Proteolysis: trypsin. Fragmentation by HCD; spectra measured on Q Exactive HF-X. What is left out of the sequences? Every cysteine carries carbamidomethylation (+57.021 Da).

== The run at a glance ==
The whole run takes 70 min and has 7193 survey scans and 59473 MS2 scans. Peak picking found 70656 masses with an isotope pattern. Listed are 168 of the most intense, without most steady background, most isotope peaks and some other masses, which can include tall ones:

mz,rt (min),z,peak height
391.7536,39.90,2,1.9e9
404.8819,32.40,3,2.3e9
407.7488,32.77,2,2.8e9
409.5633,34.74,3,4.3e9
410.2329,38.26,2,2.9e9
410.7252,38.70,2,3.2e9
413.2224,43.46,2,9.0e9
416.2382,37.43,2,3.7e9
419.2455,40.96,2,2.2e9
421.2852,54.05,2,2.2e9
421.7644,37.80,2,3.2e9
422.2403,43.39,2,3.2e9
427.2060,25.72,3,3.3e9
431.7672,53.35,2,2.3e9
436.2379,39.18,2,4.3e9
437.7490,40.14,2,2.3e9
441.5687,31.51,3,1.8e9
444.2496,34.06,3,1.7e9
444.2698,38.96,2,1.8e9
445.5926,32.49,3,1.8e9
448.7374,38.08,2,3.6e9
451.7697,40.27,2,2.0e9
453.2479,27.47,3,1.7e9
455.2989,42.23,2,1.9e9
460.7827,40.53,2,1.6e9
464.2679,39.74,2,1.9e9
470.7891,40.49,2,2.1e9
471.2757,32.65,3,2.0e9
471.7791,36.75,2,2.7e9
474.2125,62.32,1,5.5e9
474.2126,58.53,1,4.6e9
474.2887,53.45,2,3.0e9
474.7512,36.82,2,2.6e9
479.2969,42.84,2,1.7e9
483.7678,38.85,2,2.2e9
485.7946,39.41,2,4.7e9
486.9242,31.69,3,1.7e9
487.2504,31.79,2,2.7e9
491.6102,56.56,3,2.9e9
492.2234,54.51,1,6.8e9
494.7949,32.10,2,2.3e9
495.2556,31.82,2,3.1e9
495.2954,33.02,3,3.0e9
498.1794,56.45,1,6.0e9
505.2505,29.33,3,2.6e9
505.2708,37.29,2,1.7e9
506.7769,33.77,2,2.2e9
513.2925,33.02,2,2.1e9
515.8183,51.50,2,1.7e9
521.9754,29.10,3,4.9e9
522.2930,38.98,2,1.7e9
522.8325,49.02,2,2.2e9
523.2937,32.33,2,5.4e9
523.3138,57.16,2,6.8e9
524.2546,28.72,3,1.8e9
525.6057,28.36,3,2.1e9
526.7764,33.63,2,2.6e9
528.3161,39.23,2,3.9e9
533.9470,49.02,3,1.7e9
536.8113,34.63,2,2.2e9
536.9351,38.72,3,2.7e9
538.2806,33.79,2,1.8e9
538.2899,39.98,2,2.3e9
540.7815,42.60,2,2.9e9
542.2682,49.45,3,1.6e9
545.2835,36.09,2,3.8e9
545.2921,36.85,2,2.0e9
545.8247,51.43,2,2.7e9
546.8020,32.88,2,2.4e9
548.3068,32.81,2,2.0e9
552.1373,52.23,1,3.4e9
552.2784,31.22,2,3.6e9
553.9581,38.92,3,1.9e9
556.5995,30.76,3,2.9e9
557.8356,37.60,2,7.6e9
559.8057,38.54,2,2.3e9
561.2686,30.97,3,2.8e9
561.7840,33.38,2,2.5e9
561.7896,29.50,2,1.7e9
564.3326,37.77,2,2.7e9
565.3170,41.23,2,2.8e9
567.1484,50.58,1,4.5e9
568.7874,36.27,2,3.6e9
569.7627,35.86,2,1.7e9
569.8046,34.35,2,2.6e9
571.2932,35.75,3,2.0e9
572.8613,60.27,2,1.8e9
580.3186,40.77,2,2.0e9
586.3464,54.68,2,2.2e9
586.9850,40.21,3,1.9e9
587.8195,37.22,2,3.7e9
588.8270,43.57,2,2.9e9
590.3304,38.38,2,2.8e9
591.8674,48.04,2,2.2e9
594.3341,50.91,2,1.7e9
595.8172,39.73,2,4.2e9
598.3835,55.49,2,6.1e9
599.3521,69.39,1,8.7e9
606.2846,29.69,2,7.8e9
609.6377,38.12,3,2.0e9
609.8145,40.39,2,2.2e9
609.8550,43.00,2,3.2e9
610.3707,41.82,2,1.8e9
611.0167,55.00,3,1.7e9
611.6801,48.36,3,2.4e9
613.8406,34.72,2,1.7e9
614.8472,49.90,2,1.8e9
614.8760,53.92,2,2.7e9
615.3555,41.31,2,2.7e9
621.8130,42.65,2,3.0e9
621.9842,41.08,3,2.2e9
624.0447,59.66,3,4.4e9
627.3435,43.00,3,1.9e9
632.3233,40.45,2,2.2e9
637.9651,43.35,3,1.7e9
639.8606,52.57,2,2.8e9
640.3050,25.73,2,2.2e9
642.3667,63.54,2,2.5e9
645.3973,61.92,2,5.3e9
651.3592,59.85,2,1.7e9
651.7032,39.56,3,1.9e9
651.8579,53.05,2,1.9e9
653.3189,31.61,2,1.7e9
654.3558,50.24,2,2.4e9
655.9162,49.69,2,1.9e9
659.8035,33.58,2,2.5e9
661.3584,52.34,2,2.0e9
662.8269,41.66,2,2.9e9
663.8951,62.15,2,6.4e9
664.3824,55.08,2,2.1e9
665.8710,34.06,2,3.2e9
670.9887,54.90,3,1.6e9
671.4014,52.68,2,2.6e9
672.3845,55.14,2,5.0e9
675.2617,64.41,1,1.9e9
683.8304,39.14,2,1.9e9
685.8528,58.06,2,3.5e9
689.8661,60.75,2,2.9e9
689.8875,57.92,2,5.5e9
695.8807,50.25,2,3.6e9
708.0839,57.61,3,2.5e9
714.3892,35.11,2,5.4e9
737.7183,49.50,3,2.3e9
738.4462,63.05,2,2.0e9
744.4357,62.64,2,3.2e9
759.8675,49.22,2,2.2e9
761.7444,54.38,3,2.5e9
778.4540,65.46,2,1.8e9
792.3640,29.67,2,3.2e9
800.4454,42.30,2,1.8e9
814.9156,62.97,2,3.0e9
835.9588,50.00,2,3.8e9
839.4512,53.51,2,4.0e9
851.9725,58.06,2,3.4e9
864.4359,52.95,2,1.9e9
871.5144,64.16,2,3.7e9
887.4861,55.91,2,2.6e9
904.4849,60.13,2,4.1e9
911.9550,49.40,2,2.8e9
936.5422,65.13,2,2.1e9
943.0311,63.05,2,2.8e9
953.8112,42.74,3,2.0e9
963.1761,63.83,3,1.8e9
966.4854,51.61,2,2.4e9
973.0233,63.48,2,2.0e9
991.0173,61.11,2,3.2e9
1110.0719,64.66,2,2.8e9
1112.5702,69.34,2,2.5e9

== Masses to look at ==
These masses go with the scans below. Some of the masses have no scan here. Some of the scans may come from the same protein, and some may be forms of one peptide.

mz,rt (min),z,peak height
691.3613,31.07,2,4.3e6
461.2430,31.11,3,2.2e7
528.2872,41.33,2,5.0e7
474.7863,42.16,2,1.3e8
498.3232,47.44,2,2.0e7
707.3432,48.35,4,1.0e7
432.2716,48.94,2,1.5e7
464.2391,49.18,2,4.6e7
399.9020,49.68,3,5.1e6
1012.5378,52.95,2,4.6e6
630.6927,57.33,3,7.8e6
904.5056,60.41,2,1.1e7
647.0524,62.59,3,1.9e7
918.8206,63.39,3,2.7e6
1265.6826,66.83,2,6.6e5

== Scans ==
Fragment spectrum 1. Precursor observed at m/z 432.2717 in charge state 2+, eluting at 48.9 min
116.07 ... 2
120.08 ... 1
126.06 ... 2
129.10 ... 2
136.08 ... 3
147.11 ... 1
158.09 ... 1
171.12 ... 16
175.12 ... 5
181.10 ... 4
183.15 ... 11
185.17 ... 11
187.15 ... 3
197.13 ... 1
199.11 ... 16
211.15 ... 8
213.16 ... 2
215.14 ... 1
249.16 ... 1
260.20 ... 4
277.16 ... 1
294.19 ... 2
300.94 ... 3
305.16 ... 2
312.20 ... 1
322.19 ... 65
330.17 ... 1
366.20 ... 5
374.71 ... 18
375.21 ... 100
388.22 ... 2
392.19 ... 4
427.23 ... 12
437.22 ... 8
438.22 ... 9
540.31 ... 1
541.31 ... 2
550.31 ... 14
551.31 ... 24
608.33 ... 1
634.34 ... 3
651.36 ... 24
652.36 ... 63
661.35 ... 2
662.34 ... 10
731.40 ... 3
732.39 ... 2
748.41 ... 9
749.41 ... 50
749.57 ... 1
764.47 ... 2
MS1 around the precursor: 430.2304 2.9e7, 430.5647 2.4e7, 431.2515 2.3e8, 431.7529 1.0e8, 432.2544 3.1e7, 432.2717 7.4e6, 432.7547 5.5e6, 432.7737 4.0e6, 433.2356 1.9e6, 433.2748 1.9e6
Leading candidate: VIYLDLK (high, 90%)
Peak identities: 129.10 is y1-H2O+, 136.08 is immonium Y, 147.11 is y1+, 185.17 is a2+, 213.16 is b2+, 260.20 is y2+, 764.47 is y6+

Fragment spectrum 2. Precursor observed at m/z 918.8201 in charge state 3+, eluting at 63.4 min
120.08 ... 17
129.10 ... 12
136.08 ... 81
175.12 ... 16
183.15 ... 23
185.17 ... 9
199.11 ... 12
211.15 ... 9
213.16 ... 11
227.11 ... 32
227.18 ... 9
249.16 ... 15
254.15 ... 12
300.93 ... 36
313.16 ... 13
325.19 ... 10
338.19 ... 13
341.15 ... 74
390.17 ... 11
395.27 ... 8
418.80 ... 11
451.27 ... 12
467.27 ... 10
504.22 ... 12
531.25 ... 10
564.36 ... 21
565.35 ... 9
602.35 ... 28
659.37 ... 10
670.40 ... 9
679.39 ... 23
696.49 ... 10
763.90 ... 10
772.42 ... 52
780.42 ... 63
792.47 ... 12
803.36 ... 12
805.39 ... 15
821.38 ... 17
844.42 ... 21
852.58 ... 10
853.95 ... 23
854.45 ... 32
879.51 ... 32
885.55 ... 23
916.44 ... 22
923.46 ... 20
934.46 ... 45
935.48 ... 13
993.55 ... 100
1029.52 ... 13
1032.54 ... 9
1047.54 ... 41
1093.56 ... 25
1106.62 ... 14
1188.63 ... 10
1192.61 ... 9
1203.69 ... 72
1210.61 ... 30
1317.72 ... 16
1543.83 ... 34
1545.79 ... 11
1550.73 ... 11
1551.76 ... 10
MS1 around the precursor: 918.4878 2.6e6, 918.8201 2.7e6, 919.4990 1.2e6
Leading candidate: EDKYDGLIIYPENPINSIDLLYR selected as M+1 (very high, 99%)
Peak identities: 136.08 is immonium Y, 175.12 is y1+, 183.15 is int. PI-CO, 199.11 is int. PE-CO, 211.15 is int. PI, 227.11 is int. PE, 227.18 is int. LI, 325.19 is int. NPI, 338.19 is y2+, 341.15 is int. PEN, 390.17 is int. YPE, 451.27 is y3+, 504.22 is int. YPEN, 564.36 is y4+, 602.35 is y10++, 659.37 is y11++, 679.39 is y5+, 763.90 is y13-NH3++, 772.42 is y13++, 792.47 is y6+, 803.36 is b7-H2O+, 821.38 is b7+, 853.95 is y14++, 854.45 is y14++ iso1, 879.51 is y7+, 916.44 is b8-H2O+, 934.46 is b8+, 993.55 is y8+, 1029.52 is b9-H2O+, 1047.54 is b9+, 1106.62 is y9+, 1192.61 is b10-H2O+, 1203.69 is y10+, 1210.61 is b10+, 1317.72 is y11+, 1543.83 is y13+

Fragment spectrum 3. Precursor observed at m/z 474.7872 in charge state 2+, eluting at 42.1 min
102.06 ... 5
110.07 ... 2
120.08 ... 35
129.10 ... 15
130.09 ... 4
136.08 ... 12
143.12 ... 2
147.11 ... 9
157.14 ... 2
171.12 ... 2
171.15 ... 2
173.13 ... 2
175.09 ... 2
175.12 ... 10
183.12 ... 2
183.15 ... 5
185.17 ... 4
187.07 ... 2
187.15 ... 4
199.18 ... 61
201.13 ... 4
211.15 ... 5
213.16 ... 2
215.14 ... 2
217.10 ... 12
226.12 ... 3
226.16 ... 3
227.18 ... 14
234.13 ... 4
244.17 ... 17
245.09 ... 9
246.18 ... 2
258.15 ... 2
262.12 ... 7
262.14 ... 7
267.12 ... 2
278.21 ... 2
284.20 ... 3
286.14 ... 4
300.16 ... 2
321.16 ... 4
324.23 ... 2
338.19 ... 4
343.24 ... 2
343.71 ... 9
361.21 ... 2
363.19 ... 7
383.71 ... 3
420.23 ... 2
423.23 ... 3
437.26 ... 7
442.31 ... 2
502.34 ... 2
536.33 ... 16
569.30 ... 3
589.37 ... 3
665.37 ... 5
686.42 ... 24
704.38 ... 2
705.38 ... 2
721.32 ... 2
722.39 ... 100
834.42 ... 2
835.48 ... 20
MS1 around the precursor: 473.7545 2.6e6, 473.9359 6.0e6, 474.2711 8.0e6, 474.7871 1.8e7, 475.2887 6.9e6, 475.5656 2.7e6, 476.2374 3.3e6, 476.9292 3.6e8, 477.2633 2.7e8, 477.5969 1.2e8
Leading candidate: LLGEVVYR (very high, 99%)
Peak identities: 102.06 is immonium E, 136.08 is immonium Y, 143.12 is int. LG-CO, 171.12 is int. LG, 175.12 is y1+, 187.07 is int. GE, 199.18 is a2+, 227.18 is b2+, 284.20 is b3+, 286.14 is int. GEV, 300.16 is int. LGE, 321.16 is y2-NH3+, 338.19 is y2+, 420.23 is y3-NH3+, 437.26 is y3+, 536.33 is y4+, 665.37 is y5+, 704.38 is y6-H2O+, 722.39 is y6+, 835.48 is y7+

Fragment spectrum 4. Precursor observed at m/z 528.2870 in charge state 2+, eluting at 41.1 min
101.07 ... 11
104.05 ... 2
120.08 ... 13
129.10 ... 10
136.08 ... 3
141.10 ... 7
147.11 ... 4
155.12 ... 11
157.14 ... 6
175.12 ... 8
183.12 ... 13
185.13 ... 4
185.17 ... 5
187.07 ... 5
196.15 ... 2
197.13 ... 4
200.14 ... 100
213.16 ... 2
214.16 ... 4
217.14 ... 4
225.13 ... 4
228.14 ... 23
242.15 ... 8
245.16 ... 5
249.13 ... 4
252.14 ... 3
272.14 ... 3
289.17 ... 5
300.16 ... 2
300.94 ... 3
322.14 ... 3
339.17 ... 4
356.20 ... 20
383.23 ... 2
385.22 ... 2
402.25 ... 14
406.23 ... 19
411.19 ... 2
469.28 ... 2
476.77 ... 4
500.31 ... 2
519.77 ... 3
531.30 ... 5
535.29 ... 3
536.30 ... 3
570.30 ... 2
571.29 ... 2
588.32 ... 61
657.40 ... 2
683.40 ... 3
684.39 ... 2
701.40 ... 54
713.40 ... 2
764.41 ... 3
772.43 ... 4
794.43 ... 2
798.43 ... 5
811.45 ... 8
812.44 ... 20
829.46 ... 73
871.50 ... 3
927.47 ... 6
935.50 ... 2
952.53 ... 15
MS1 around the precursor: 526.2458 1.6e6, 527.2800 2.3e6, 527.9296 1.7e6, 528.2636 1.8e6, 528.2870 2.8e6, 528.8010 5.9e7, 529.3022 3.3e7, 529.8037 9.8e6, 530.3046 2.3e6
Leading candidate: KEDFITFR (high, 90%)
Peak identities: 120.08 is immonium F, 175.12 is y1+, 519.77 is prec-NH3++, 683.40 is y5+, 798.43 is y6+, 927.47 is y7+

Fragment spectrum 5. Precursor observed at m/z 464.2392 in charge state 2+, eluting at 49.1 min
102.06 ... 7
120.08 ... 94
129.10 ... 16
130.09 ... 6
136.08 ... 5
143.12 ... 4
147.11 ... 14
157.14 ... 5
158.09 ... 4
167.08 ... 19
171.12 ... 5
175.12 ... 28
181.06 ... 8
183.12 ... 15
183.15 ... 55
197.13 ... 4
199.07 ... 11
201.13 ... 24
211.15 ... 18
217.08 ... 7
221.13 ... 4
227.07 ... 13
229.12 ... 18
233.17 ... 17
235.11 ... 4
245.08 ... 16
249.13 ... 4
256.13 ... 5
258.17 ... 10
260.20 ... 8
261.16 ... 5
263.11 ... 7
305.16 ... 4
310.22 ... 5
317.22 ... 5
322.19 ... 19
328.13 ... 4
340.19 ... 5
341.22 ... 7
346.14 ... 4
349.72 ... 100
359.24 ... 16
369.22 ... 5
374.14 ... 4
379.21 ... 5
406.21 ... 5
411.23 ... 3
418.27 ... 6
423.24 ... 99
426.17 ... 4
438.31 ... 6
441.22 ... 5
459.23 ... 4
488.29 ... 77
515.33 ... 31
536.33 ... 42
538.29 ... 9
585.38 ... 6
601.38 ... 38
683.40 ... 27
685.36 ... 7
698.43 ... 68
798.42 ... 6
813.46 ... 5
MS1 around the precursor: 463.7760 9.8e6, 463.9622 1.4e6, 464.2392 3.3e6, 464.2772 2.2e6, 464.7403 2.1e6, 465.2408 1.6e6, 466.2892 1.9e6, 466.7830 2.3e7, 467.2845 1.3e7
Against scan 4, the neutral mass is about 128.10 Da lighter. The peaks in common include that scan's y1+, y5+ and y6+.
Leading candidate: EDFITFR (very high, 99%)
Peak identities: 102.06 is a1+, 120.08 is immonium F, 158.09 is y1-NH3+, 175.12 is y1+, 217.08 is a2+, 227.07 is b2-H2O+, 245.08 is b2+, 305.16 is y2-NH3+, 322.19 is y2+, 374.14 is b3-H2O+, 406.21 is y3-NH3+, 423.24 is y3+, 536.33 is y4+, 683.40 is y5+, 798.42 is y6+
Another precursor seems to contribute: LDPIEALR (2+, m/z 463.78): 229.12 is b2+, 359.24 is y3+, 488.29 is y4+, 601.38 is y5+, 698.43 is y6+, 813.46 is y7+

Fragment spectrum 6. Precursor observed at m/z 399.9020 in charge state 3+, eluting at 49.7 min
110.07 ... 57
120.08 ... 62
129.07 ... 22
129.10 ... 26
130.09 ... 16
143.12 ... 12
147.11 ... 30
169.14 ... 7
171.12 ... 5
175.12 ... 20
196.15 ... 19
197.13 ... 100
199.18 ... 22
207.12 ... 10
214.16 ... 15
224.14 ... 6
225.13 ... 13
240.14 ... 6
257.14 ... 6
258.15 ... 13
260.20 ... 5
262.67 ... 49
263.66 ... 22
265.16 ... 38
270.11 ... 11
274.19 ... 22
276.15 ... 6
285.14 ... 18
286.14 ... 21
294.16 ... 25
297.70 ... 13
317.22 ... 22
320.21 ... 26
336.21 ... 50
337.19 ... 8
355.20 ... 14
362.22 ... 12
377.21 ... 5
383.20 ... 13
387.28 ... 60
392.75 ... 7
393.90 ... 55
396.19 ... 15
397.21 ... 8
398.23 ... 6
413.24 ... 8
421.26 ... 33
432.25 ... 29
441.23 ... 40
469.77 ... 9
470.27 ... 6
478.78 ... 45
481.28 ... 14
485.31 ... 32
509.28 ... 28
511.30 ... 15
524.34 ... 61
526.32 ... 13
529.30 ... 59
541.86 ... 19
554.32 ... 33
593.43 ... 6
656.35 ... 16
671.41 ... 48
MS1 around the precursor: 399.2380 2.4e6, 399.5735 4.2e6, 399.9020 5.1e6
Leading candidate: QIDGIFHIVR (very high, 99%)
Peak identities: 110.07 is immonium H, 120.08 is immonium F, 143.12 is int. GI-CO, 171.12 is int. GI, 175.12 is y1+, 214.16 is a2+, 224.14 is b2-H2O+, 225.13 is b2-NH3+, 257.14 is int. FH-CO, 262.67 is y4++, 274.19 is y2+, 285.14 is int. FH, 286.14 is int. IDG, 336.21 is y5++, 387.28 is y3+, 392.75 is y6++, 393.90 is prec-H2O+++, 396.19 is b4-H2O+, 398.23 is int. IFH, 421.26 is y7++, 469.77 is y8-H2O++, 470.27 is y8-NH3++, 478.78 is y8++, 509.28 is b5-H2O+, 524.34 is y4+, 656.35 is b6-H2O+, 671.41 is y5+

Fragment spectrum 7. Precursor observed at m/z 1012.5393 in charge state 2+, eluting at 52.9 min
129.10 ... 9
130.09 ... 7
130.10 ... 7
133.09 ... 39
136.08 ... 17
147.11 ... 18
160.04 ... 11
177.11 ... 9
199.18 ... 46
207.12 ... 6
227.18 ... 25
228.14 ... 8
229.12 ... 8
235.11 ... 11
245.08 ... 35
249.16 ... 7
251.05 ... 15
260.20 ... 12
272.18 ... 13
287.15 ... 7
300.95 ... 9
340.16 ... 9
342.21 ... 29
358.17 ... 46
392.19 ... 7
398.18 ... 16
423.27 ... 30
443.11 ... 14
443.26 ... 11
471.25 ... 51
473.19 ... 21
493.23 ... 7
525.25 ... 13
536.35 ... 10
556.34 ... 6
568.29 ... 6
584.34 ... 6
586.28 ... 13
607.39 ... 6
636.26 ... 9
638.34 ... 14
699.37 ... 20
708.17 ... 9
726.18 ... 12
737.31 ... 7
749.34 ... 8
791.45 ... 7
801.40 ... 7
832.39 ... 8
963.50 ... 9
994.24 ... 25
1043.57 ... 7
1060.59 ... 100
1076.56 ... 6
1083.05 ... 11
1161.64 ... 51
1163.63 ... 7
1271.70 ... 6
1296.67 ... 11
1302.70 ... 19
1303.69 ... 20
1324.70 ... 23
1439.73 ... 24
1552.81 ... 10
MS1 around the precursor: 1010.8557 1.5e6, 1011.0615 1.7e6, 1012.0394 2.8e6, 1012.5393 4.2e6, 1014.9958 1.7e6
Leading candidate: IIDELDYTPNQNAIYLK selected as M+1 (very high, 99%)
Peak identities: 129.10 is y1-H2O+, 130.09 is y1-NH3+, 136.08 is immonium Y, 147.11 is y1+, 199.18 is a2+, 227.18 is b2+, 229.12 is int. ID, 245.08 is int. DE, 260.20 is y2+, 342.21 is b3+, 358.17 is int. IDE, 392.19 is int. LDY, 423.27 is y3+, 443.26 is a4+, 471.25 is b4+, 473.19 is int. DELD, 493.23 is int. LDYT, 525.25 is int. PNQNA, 536.35 is y4+, 556.34 is a5+, 584.34 is b5+, 607.39 is y5+, 638.34 is int. PNQNAI, 699.37 is b6+, 1043.57 is y9-NH3+, 1060.59 is y9+, 1161.64 is y10+, 1324.70 is y11+, 1439.73 is y12+, 1552.81 is y13+

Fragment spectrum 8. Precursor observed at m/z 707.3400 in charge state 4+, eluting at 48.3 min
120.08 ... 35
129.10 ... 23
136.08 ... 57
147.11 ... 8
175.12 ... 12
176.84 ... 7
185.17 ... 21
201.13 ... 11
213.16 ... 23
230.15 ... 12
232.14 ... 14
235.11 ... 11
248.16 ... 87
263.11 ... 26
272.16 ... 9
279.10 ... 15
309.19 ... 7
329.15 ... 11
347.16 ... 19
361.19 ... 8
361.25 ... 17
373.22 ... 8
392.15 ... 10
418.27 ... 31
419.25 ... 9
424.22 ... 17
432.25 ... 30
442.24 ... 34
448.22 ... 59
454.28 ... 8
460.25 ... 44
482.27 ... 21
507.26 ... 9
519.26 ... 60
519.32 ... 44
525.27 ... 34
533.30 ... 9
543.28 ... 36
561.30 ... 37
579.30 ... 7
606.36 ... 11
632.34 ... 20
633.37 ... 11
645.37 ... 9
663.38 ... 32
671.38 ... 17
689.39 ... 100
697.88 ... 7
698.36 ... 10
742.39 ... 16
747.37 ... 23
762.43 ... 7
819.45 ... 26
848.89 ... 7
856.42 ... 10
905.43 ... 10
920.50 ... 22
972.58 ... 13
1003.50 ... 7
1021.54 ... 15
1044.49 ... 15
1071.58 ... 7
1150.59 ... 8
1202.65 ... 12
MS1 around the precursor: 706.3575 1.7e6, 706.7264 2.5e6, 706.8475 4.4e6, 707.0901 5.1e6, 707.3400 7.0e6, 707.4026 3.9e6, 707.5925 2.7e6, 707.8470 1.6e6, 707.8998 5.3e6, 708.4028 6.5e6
Leading candidate: no confident match

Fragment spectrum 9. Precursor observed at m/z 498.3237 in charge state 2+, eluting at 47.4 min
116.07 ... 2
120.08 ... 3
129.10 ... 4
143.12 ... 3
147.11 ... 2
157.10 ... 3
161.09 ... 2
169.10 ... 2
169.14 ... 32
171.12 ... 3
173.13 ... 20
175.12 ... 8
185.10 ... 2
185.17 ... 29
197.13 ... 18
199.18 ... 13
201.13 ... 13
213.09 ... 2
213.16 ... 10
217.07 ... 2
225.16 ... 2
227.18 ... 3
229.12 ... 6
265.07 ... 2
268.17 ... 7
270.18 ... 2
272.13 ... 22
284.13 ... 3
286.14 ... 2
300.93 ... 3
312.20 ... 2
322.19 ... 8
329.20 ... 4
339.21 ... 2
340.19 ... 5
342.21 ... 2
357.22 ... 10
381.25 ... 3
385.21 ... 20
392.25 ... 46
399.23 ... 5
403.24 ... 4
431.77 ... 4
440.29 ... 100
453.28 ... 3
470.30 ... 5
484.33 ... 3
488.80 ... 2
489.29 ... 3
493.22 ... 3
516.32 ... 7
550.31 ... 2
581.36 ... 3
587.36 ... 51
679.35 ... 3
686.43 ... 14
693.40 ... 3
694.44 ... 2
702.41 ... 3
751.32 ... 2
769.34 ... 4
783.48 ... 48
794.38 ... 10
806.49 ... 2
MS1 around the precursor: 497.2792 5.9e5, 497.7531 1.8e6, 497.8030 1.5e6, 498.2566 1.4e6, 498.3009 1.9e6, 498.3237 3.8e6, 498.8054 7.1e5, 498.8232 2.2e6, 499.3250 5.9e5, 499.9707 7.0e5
Leading candidate: IVPVALVER (very high, 99%)
Peak identities: 175.12 is y1+, 185.17 is a2+, 213.16 is b2+, 268.17 is int. PVA, 342.21 is int. LVE, 381.25 is int. PVAL, 392.25 is y7++, 403.24 is y3+, 516.32 is y4+, 587.36 is y5+, 686.43 is y6+, 783.48 is y7+

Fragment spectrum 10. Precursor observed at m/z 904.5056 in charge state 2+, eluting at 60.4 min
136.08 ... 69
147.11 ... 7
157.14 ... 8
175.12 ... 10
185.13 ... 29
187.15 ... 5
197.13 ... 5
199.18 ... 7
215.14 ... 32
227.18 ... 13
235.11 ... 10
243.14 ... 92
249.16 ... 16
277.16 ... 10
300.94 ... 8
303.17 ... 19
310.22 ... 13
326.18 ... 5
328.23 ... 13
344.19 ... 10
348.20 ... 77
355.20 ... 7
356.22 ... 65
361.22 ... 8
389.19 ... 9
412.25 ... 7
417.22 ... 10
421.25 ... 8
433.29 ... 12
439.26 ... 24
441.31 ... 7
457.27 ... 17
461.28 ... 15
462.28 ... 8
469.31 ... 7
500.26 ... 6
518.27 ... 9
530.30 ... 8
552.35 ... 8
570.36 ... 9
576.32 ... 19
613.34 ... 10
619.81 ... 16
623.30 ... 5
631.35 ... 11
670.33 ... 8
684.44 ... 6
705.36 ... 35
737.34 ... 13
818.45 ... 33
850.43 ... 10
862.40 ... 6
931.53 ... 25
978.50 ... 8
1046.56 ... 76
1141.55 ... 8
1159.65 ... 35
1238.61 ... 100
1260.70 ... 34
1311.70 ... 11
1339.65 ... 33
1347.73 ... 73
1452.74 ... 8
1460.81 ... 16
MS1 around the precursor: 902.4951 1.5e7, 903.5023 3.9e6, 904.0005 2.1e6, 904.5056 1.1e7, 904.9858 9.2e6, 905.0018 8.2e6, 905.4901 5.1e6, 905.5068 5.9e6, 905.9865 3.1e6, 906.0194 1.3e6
Leading candidate: IAYLSTIDLLENTSVR (very high, 99%)
Peak identities: 136.08 is immonium Y, 157.14 is a2+, 175.12 is y1+, 185.13 is b2+, 187.15 is int. TI-CO, 197.13 is int. TI-H2O, 199.18 is int. LL-CO, 215.14 is int. TI, 227.18 is int. LL, 235.11 is int. AY, 249.16 is int. YL-CO, 277.16 is int. YL, 348.20 is b3+, 361.22 is y3+, 433.29 is a4+, 461.28 is b4+, 462.28 is y4+, 530.30 is b5-H2O+, 576.32 is y5+, 631.35 is b6-H2O+, 705.36 is y6+, 818.45 is y7+, 931.53 is y8+, 1046.56 is y9+, 1159.65 is y10+, 1260.70 is y11+, 1347.73 is y12+, 1460.81 is y13+
Another precursor seems to contribute: IELLTPYQINMDMVK (2+, m/z 904.48): 147.11 is y1+, 243.14 is b2+, 356.22 is b3+, 469.31 is b4+, 570.36 is b5+, 623.30 is y5+, 737.34 is y6+, 850.43 is y7+, 1141.55 is y9+, 1238.61 is y10+, 1339.65 is y11+, 1452.74 is y12+

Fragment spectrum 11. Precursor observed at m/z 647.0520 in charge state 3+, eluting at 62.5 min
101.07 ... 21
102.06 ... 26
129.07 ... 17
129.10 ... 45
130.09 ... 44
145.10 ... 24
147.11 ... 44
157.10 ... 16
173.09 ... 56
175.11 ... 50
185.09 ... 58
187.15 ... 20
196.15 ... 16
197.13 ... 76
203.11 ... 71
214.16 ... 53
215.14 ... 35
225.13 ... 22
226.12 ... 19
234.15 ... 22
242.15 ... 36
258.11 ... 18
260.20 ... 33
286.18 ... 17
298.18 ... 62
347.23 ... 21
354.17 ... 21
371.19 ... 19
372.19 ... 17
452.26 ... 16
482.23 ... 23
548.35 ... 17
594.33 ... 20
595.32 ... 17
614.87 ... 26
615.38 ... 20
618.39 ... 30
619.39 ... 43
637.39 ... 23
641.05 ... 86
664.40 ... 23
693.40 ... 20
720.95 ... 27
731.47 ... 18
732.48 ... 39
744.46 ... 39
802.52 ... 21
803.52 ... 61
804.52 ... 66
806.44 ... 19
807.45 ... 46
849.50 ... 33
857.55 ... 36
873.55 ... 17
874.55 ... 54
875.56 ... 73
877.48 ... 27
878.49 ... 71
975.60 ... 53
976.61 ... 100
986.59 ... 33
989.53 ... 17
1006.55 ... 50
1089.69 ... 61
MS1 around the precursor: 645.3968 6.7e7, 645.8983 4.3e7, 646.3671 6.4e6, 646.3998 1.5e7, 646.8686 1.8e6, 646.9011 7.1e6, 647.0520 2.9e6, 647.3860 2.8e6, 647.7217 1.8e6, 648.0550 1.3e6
Leading candidate: QIEQLVNKEIEELLIK (very high, 99%)
Peak identities: 101.07 is a1+, 102.06 is immonium E, 129.10 is y1-H2O+, 130.09 is y1-NH3+, 147.11 is y1+, 187.15 is y3++, 214.16 is a2+, 225.13 is b2-NH3+, 242.15 is b2+, 260.20 is y2+, 354.17 is b3-NH3+, 371.19 is b3+, 482.23 is b4-NH3+, 594.33 is b5-H2O+, 595.32 is b5-NH3+, 614.87 is y10++, 641.05 is prec-H2O+++, 664.40 is y11++, 693.40 is b6-H2O+, 720.95 is y12++, 744.46 is y6+, 807.45 is b7-H2O+, 849.50 is y14++, 857.55 is y7+, 986.59 is y8+

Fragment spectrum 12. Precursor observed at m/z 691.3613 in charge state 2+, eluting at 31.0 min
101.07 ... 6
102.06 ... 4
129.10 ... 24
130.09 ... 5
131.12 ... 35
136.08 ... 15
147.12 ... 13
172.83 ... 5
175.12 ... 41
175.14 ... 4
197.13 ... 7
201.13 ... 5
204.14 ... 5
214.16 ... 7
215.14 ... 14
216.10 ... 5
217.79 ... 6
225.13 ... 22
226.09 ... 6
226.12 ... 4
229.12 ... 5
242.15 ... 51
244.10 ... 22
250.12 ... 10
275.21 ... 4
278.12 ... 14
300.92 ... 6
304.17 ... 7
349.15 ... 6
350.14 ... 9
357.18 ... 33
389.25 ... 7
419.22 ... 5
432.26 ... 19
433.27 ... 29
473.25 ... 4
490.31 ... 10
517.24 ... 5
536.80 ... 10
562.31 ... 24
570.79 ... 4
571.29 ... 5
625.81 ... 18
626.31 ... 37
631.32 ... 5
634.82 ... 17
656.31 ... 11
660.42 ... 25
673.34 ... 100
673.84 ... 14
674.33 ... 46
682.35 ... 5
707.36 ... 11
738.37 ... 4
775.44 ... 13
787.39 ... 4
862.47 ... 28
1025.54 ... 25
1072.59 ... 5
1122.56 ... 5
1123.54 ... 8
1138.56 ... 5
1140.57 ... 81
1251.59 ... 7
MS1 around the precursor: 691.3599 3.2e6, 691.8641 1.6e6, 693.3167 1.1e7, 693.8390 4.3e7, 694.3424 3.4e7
Leading candidate: IQDYSDGLTNKK (very high, 99%)
Peak identities: 101.07 is immonium Q, 129.10 is y1-H2O+, 130.09 is y1-NH3+, 136.08 is immonium Y, 147.12 is y1+, 197.13 is int. LT-H2O, 214.16 is a2+, 215.14 is int. LT, 216.10 is int. TN, 225.13 is b2-NH3+, 242.15 is b2+, 244.10 is int. QD, 275.21 is y2+, 357.18 is b3+, 389.25 is y3+, 490.31 is y4+, 570.79 is y10++, 625.81 is y11-H2O++, 626.31 is y11-NH3++, 634.82 is y11++, 660.42 is y6+, 682.35 is prec-H2O++, 775.44 is y7+, 862.47 is y8+, 1025.54 is y9+, 1122.56 is y10-H2O+, 1123.54 is y10-NH3+, 1140.57 is y10+, 1251.59 is y11-NH3+

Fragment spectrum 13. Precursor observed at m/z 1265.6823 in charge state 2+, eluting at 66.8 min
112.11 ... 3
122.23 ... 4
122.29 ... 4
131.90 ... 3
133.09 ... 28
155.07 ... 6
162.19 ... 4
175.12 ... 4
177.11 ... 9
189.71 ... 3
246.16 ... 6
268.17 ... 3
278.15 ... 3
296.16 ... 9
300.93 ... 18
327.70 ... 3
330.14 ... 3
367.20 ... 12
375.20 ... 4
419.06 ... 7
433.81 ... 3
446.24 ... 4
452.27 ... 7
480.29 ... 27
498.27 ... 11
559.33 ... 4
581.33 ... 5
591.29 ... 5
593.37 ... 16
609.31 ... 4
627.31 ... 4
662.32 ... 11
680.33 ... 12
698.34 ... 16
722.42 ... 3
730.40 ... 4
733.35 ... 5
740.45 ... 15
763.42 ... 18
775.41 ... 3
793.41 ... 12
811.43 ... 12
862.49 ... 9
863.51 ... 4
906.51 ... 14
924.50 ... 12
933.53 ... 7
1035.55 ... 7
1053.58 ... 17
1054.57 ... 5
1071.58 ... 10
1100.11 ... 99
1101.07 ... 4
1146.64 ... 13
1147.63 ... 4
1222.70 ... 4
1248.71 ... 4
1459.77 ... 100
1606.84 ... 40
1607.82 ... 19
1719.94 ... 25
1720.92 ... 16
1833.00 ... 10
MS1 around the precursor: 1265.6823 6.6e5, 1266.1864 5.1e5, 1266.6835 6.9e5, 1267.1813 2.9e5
Leading candidate: ETTPPTAILFPTDNVAVGFLAEAR (very high, 99%)
Peak identities: 175.12 is y1+, 246.16 is y2+, 278.15 is int. TPP-H2O, 296.16 is int. TPP, 367.20 is int. PPTA, 375.20 is y3+, 446.24 is y4+, 480.29 is int. PPTAI, 559.33 is y5+, 593.37 is int. PPTAIL, 627.31 is b6+, 680.33 is b7-H2O+, 698.34 is b7+, 730.40 is y14++, 763.42 is y7+, 793.41 is b8-H2O+, 811.43 is b8+, 862.49 is y8+, 906.51 is b9-H2O+, 924.50 is b9+, 933.53 is y9+, 1053.58 is b10-H2O+, 1071.58 is b10+, 1100.11 is y21++, 1146.64 is y11+, 1459.77 is y14+, 1606.84 is y15+, 1719.94 is y16+, 1833.00 is y17+

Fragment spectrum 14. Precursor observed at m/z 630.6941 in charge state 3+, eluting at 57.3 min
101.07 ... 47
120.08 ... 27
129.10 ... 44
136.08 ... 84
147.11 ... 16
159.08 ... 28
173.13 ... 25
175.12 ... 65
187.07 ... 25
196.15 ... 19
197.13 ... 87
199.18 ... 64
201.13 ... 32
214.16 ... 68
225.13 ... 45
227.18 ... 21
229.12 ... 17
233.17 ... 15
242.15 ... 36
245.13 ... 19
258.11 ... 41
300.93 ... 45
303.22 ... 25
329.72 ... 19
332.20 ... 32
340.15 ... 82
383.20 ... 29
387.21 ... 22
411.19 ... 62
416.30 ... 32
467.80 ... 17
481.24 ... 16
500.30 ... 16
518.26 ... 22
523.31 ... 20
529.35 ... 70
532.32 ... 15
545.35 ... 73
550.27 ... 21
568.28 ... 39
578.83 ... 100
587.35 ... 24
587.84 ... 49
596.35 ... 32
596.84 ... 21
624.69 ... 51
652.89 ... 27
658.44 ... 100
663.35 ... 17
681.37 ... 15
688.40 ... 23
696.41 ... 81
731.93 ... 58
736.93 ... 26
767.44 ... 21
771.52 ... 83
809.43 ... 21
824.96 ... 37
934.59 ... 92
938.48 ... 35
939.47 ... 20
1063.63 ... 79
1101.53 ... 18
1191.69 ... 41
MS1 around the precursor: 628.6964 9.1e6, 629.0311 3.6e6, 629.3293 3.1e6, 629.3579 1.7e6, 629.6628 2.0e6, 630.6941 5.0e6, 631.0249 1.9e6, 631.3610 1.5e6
Leading candidate: QLDAASLQEYLLEIKR (very high, 99%)
Peak identities: 101.07 is a1+, 136.08 is immonium Y, 159.08 is int. AS, 173.13 is int. SL-CO, 175.12 is y1+, 187.07 is int. DA, 199.18 is int. LL-CO, 201.13 is int. SL, 214.16 is a2+, 225.13 is b2-NH3+, 227.18 is int. LL, 229.12 is int. LD, 242.15 is b2+, 258.11 is int. QE, 303.22 is y2+, 329.72 is y5++, 340.15 is b3-NH3+, 411.19 is b4-NH3+, 416.30 is y3+, 467.80 is y7++, 481.24 is b5-H2O+, 523.31 is y8-H2O++, 532.32 is y8++, 545.35 is y4+, 568.28 is b6-H2O+, 587.35 is y9-H2O++, 587.84 is y9-NH3++, 596.35 is y9++, 624.69 is prec-H2O+++, 652.89 is y10++, 658.44 is y5+, 681.37 is b7-H2O+, 696.41 is y11++, 731.93 is y12++, 767.44 is y13++, 771.52 is y6+, 809.43 is b8-H2O+, 824.96 is y14++, 934.59 is y7+, 938.48 is b9-H2O+, 1063.63 is y8+, 1101.53 is b10-H2O+, 1191.69 is y9+

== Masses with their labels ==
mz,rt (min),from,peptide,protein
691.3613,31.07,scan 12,IQDYSDGLTNKK,GntR family transcriptional regulator (A0A7Z8G5B9)
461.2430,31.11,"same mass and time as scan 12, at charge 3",IQDYSDGLTNKK,GntR family transcriptional regulator (A0A7Z8G5B9)
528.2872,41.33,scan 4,KEDFITFR,Uncharacterized protein (A0A5F0MED6)
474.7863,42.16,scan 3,LLGEVVYR,Uncharacterized protein (A0A5F0MED6)
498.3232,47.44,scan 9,IVPVALVER,GntR family transcriptional regulator (A0A7Z8G5B9)
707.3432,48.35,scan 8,unknown,-
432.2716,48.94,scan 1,VIYLDLK,GntR family transcriptional regulator (A0A7Z8G5B9)
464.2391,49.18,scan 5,EDFITFR,Uncharacterized protein (A0A5F0MED6)
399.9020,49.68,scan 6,QIDGIFHIVR,LacI family transcriptional regulator (A0A2R7ZZ51)
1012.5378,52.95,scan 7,IIDELDYTPNQNAIYLK selected as M+1,LacI family transcriptional regulator (A0A2R7ZZ51)
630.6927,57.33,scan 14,QLDAASLQEYLLEIKR,GntR family transcriptional regulator (A0A7Z8G5B9)
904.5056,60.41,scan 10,IAYLSTIDLLENTSVR,GntR family transcriptional regulator (A0A7Z8G5B9)
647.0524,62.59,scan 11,QIEQLVNKEIEELLIK,Uncharacterized protein (A0A5F0MED6)
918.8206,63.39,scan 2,EDKYDGLIIYPENPINSIDLLYR selected as M+1,GntR family transcriptional regulator (A0A7Z8G5B9)
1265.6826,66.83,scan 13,ETTPPTAILFPTDNVAVGFLAEAR,LacI family transcriptional regulator (A0A2R7ZZ51)

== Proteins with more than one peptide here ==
- Scans 1, 2, 9, 10, 12 and 14: 6 peptides of GntR family transcriptional regulator (CKN69_04185, A0A7Z8G5B9). These scans cover residues 9-15, 133-155, 201-216, 231-242, 246-261 and 346-354 of its 362 residues.
- Scans 3, 4, 5 and 11: 4 peptides of Uncharacterized protein (CKN69_08030, A0A5F0MED6). These scans cover residues 9-32 and 50-57 of its 60 residues.
- Scans 6, 7 and 13: 3 peptides of LacI family transcriptional regulator (CKN69_08425, A0A2R7ZZ51). These scans cover residues 39-55, 114-123 and 231-254 of its 322 residues.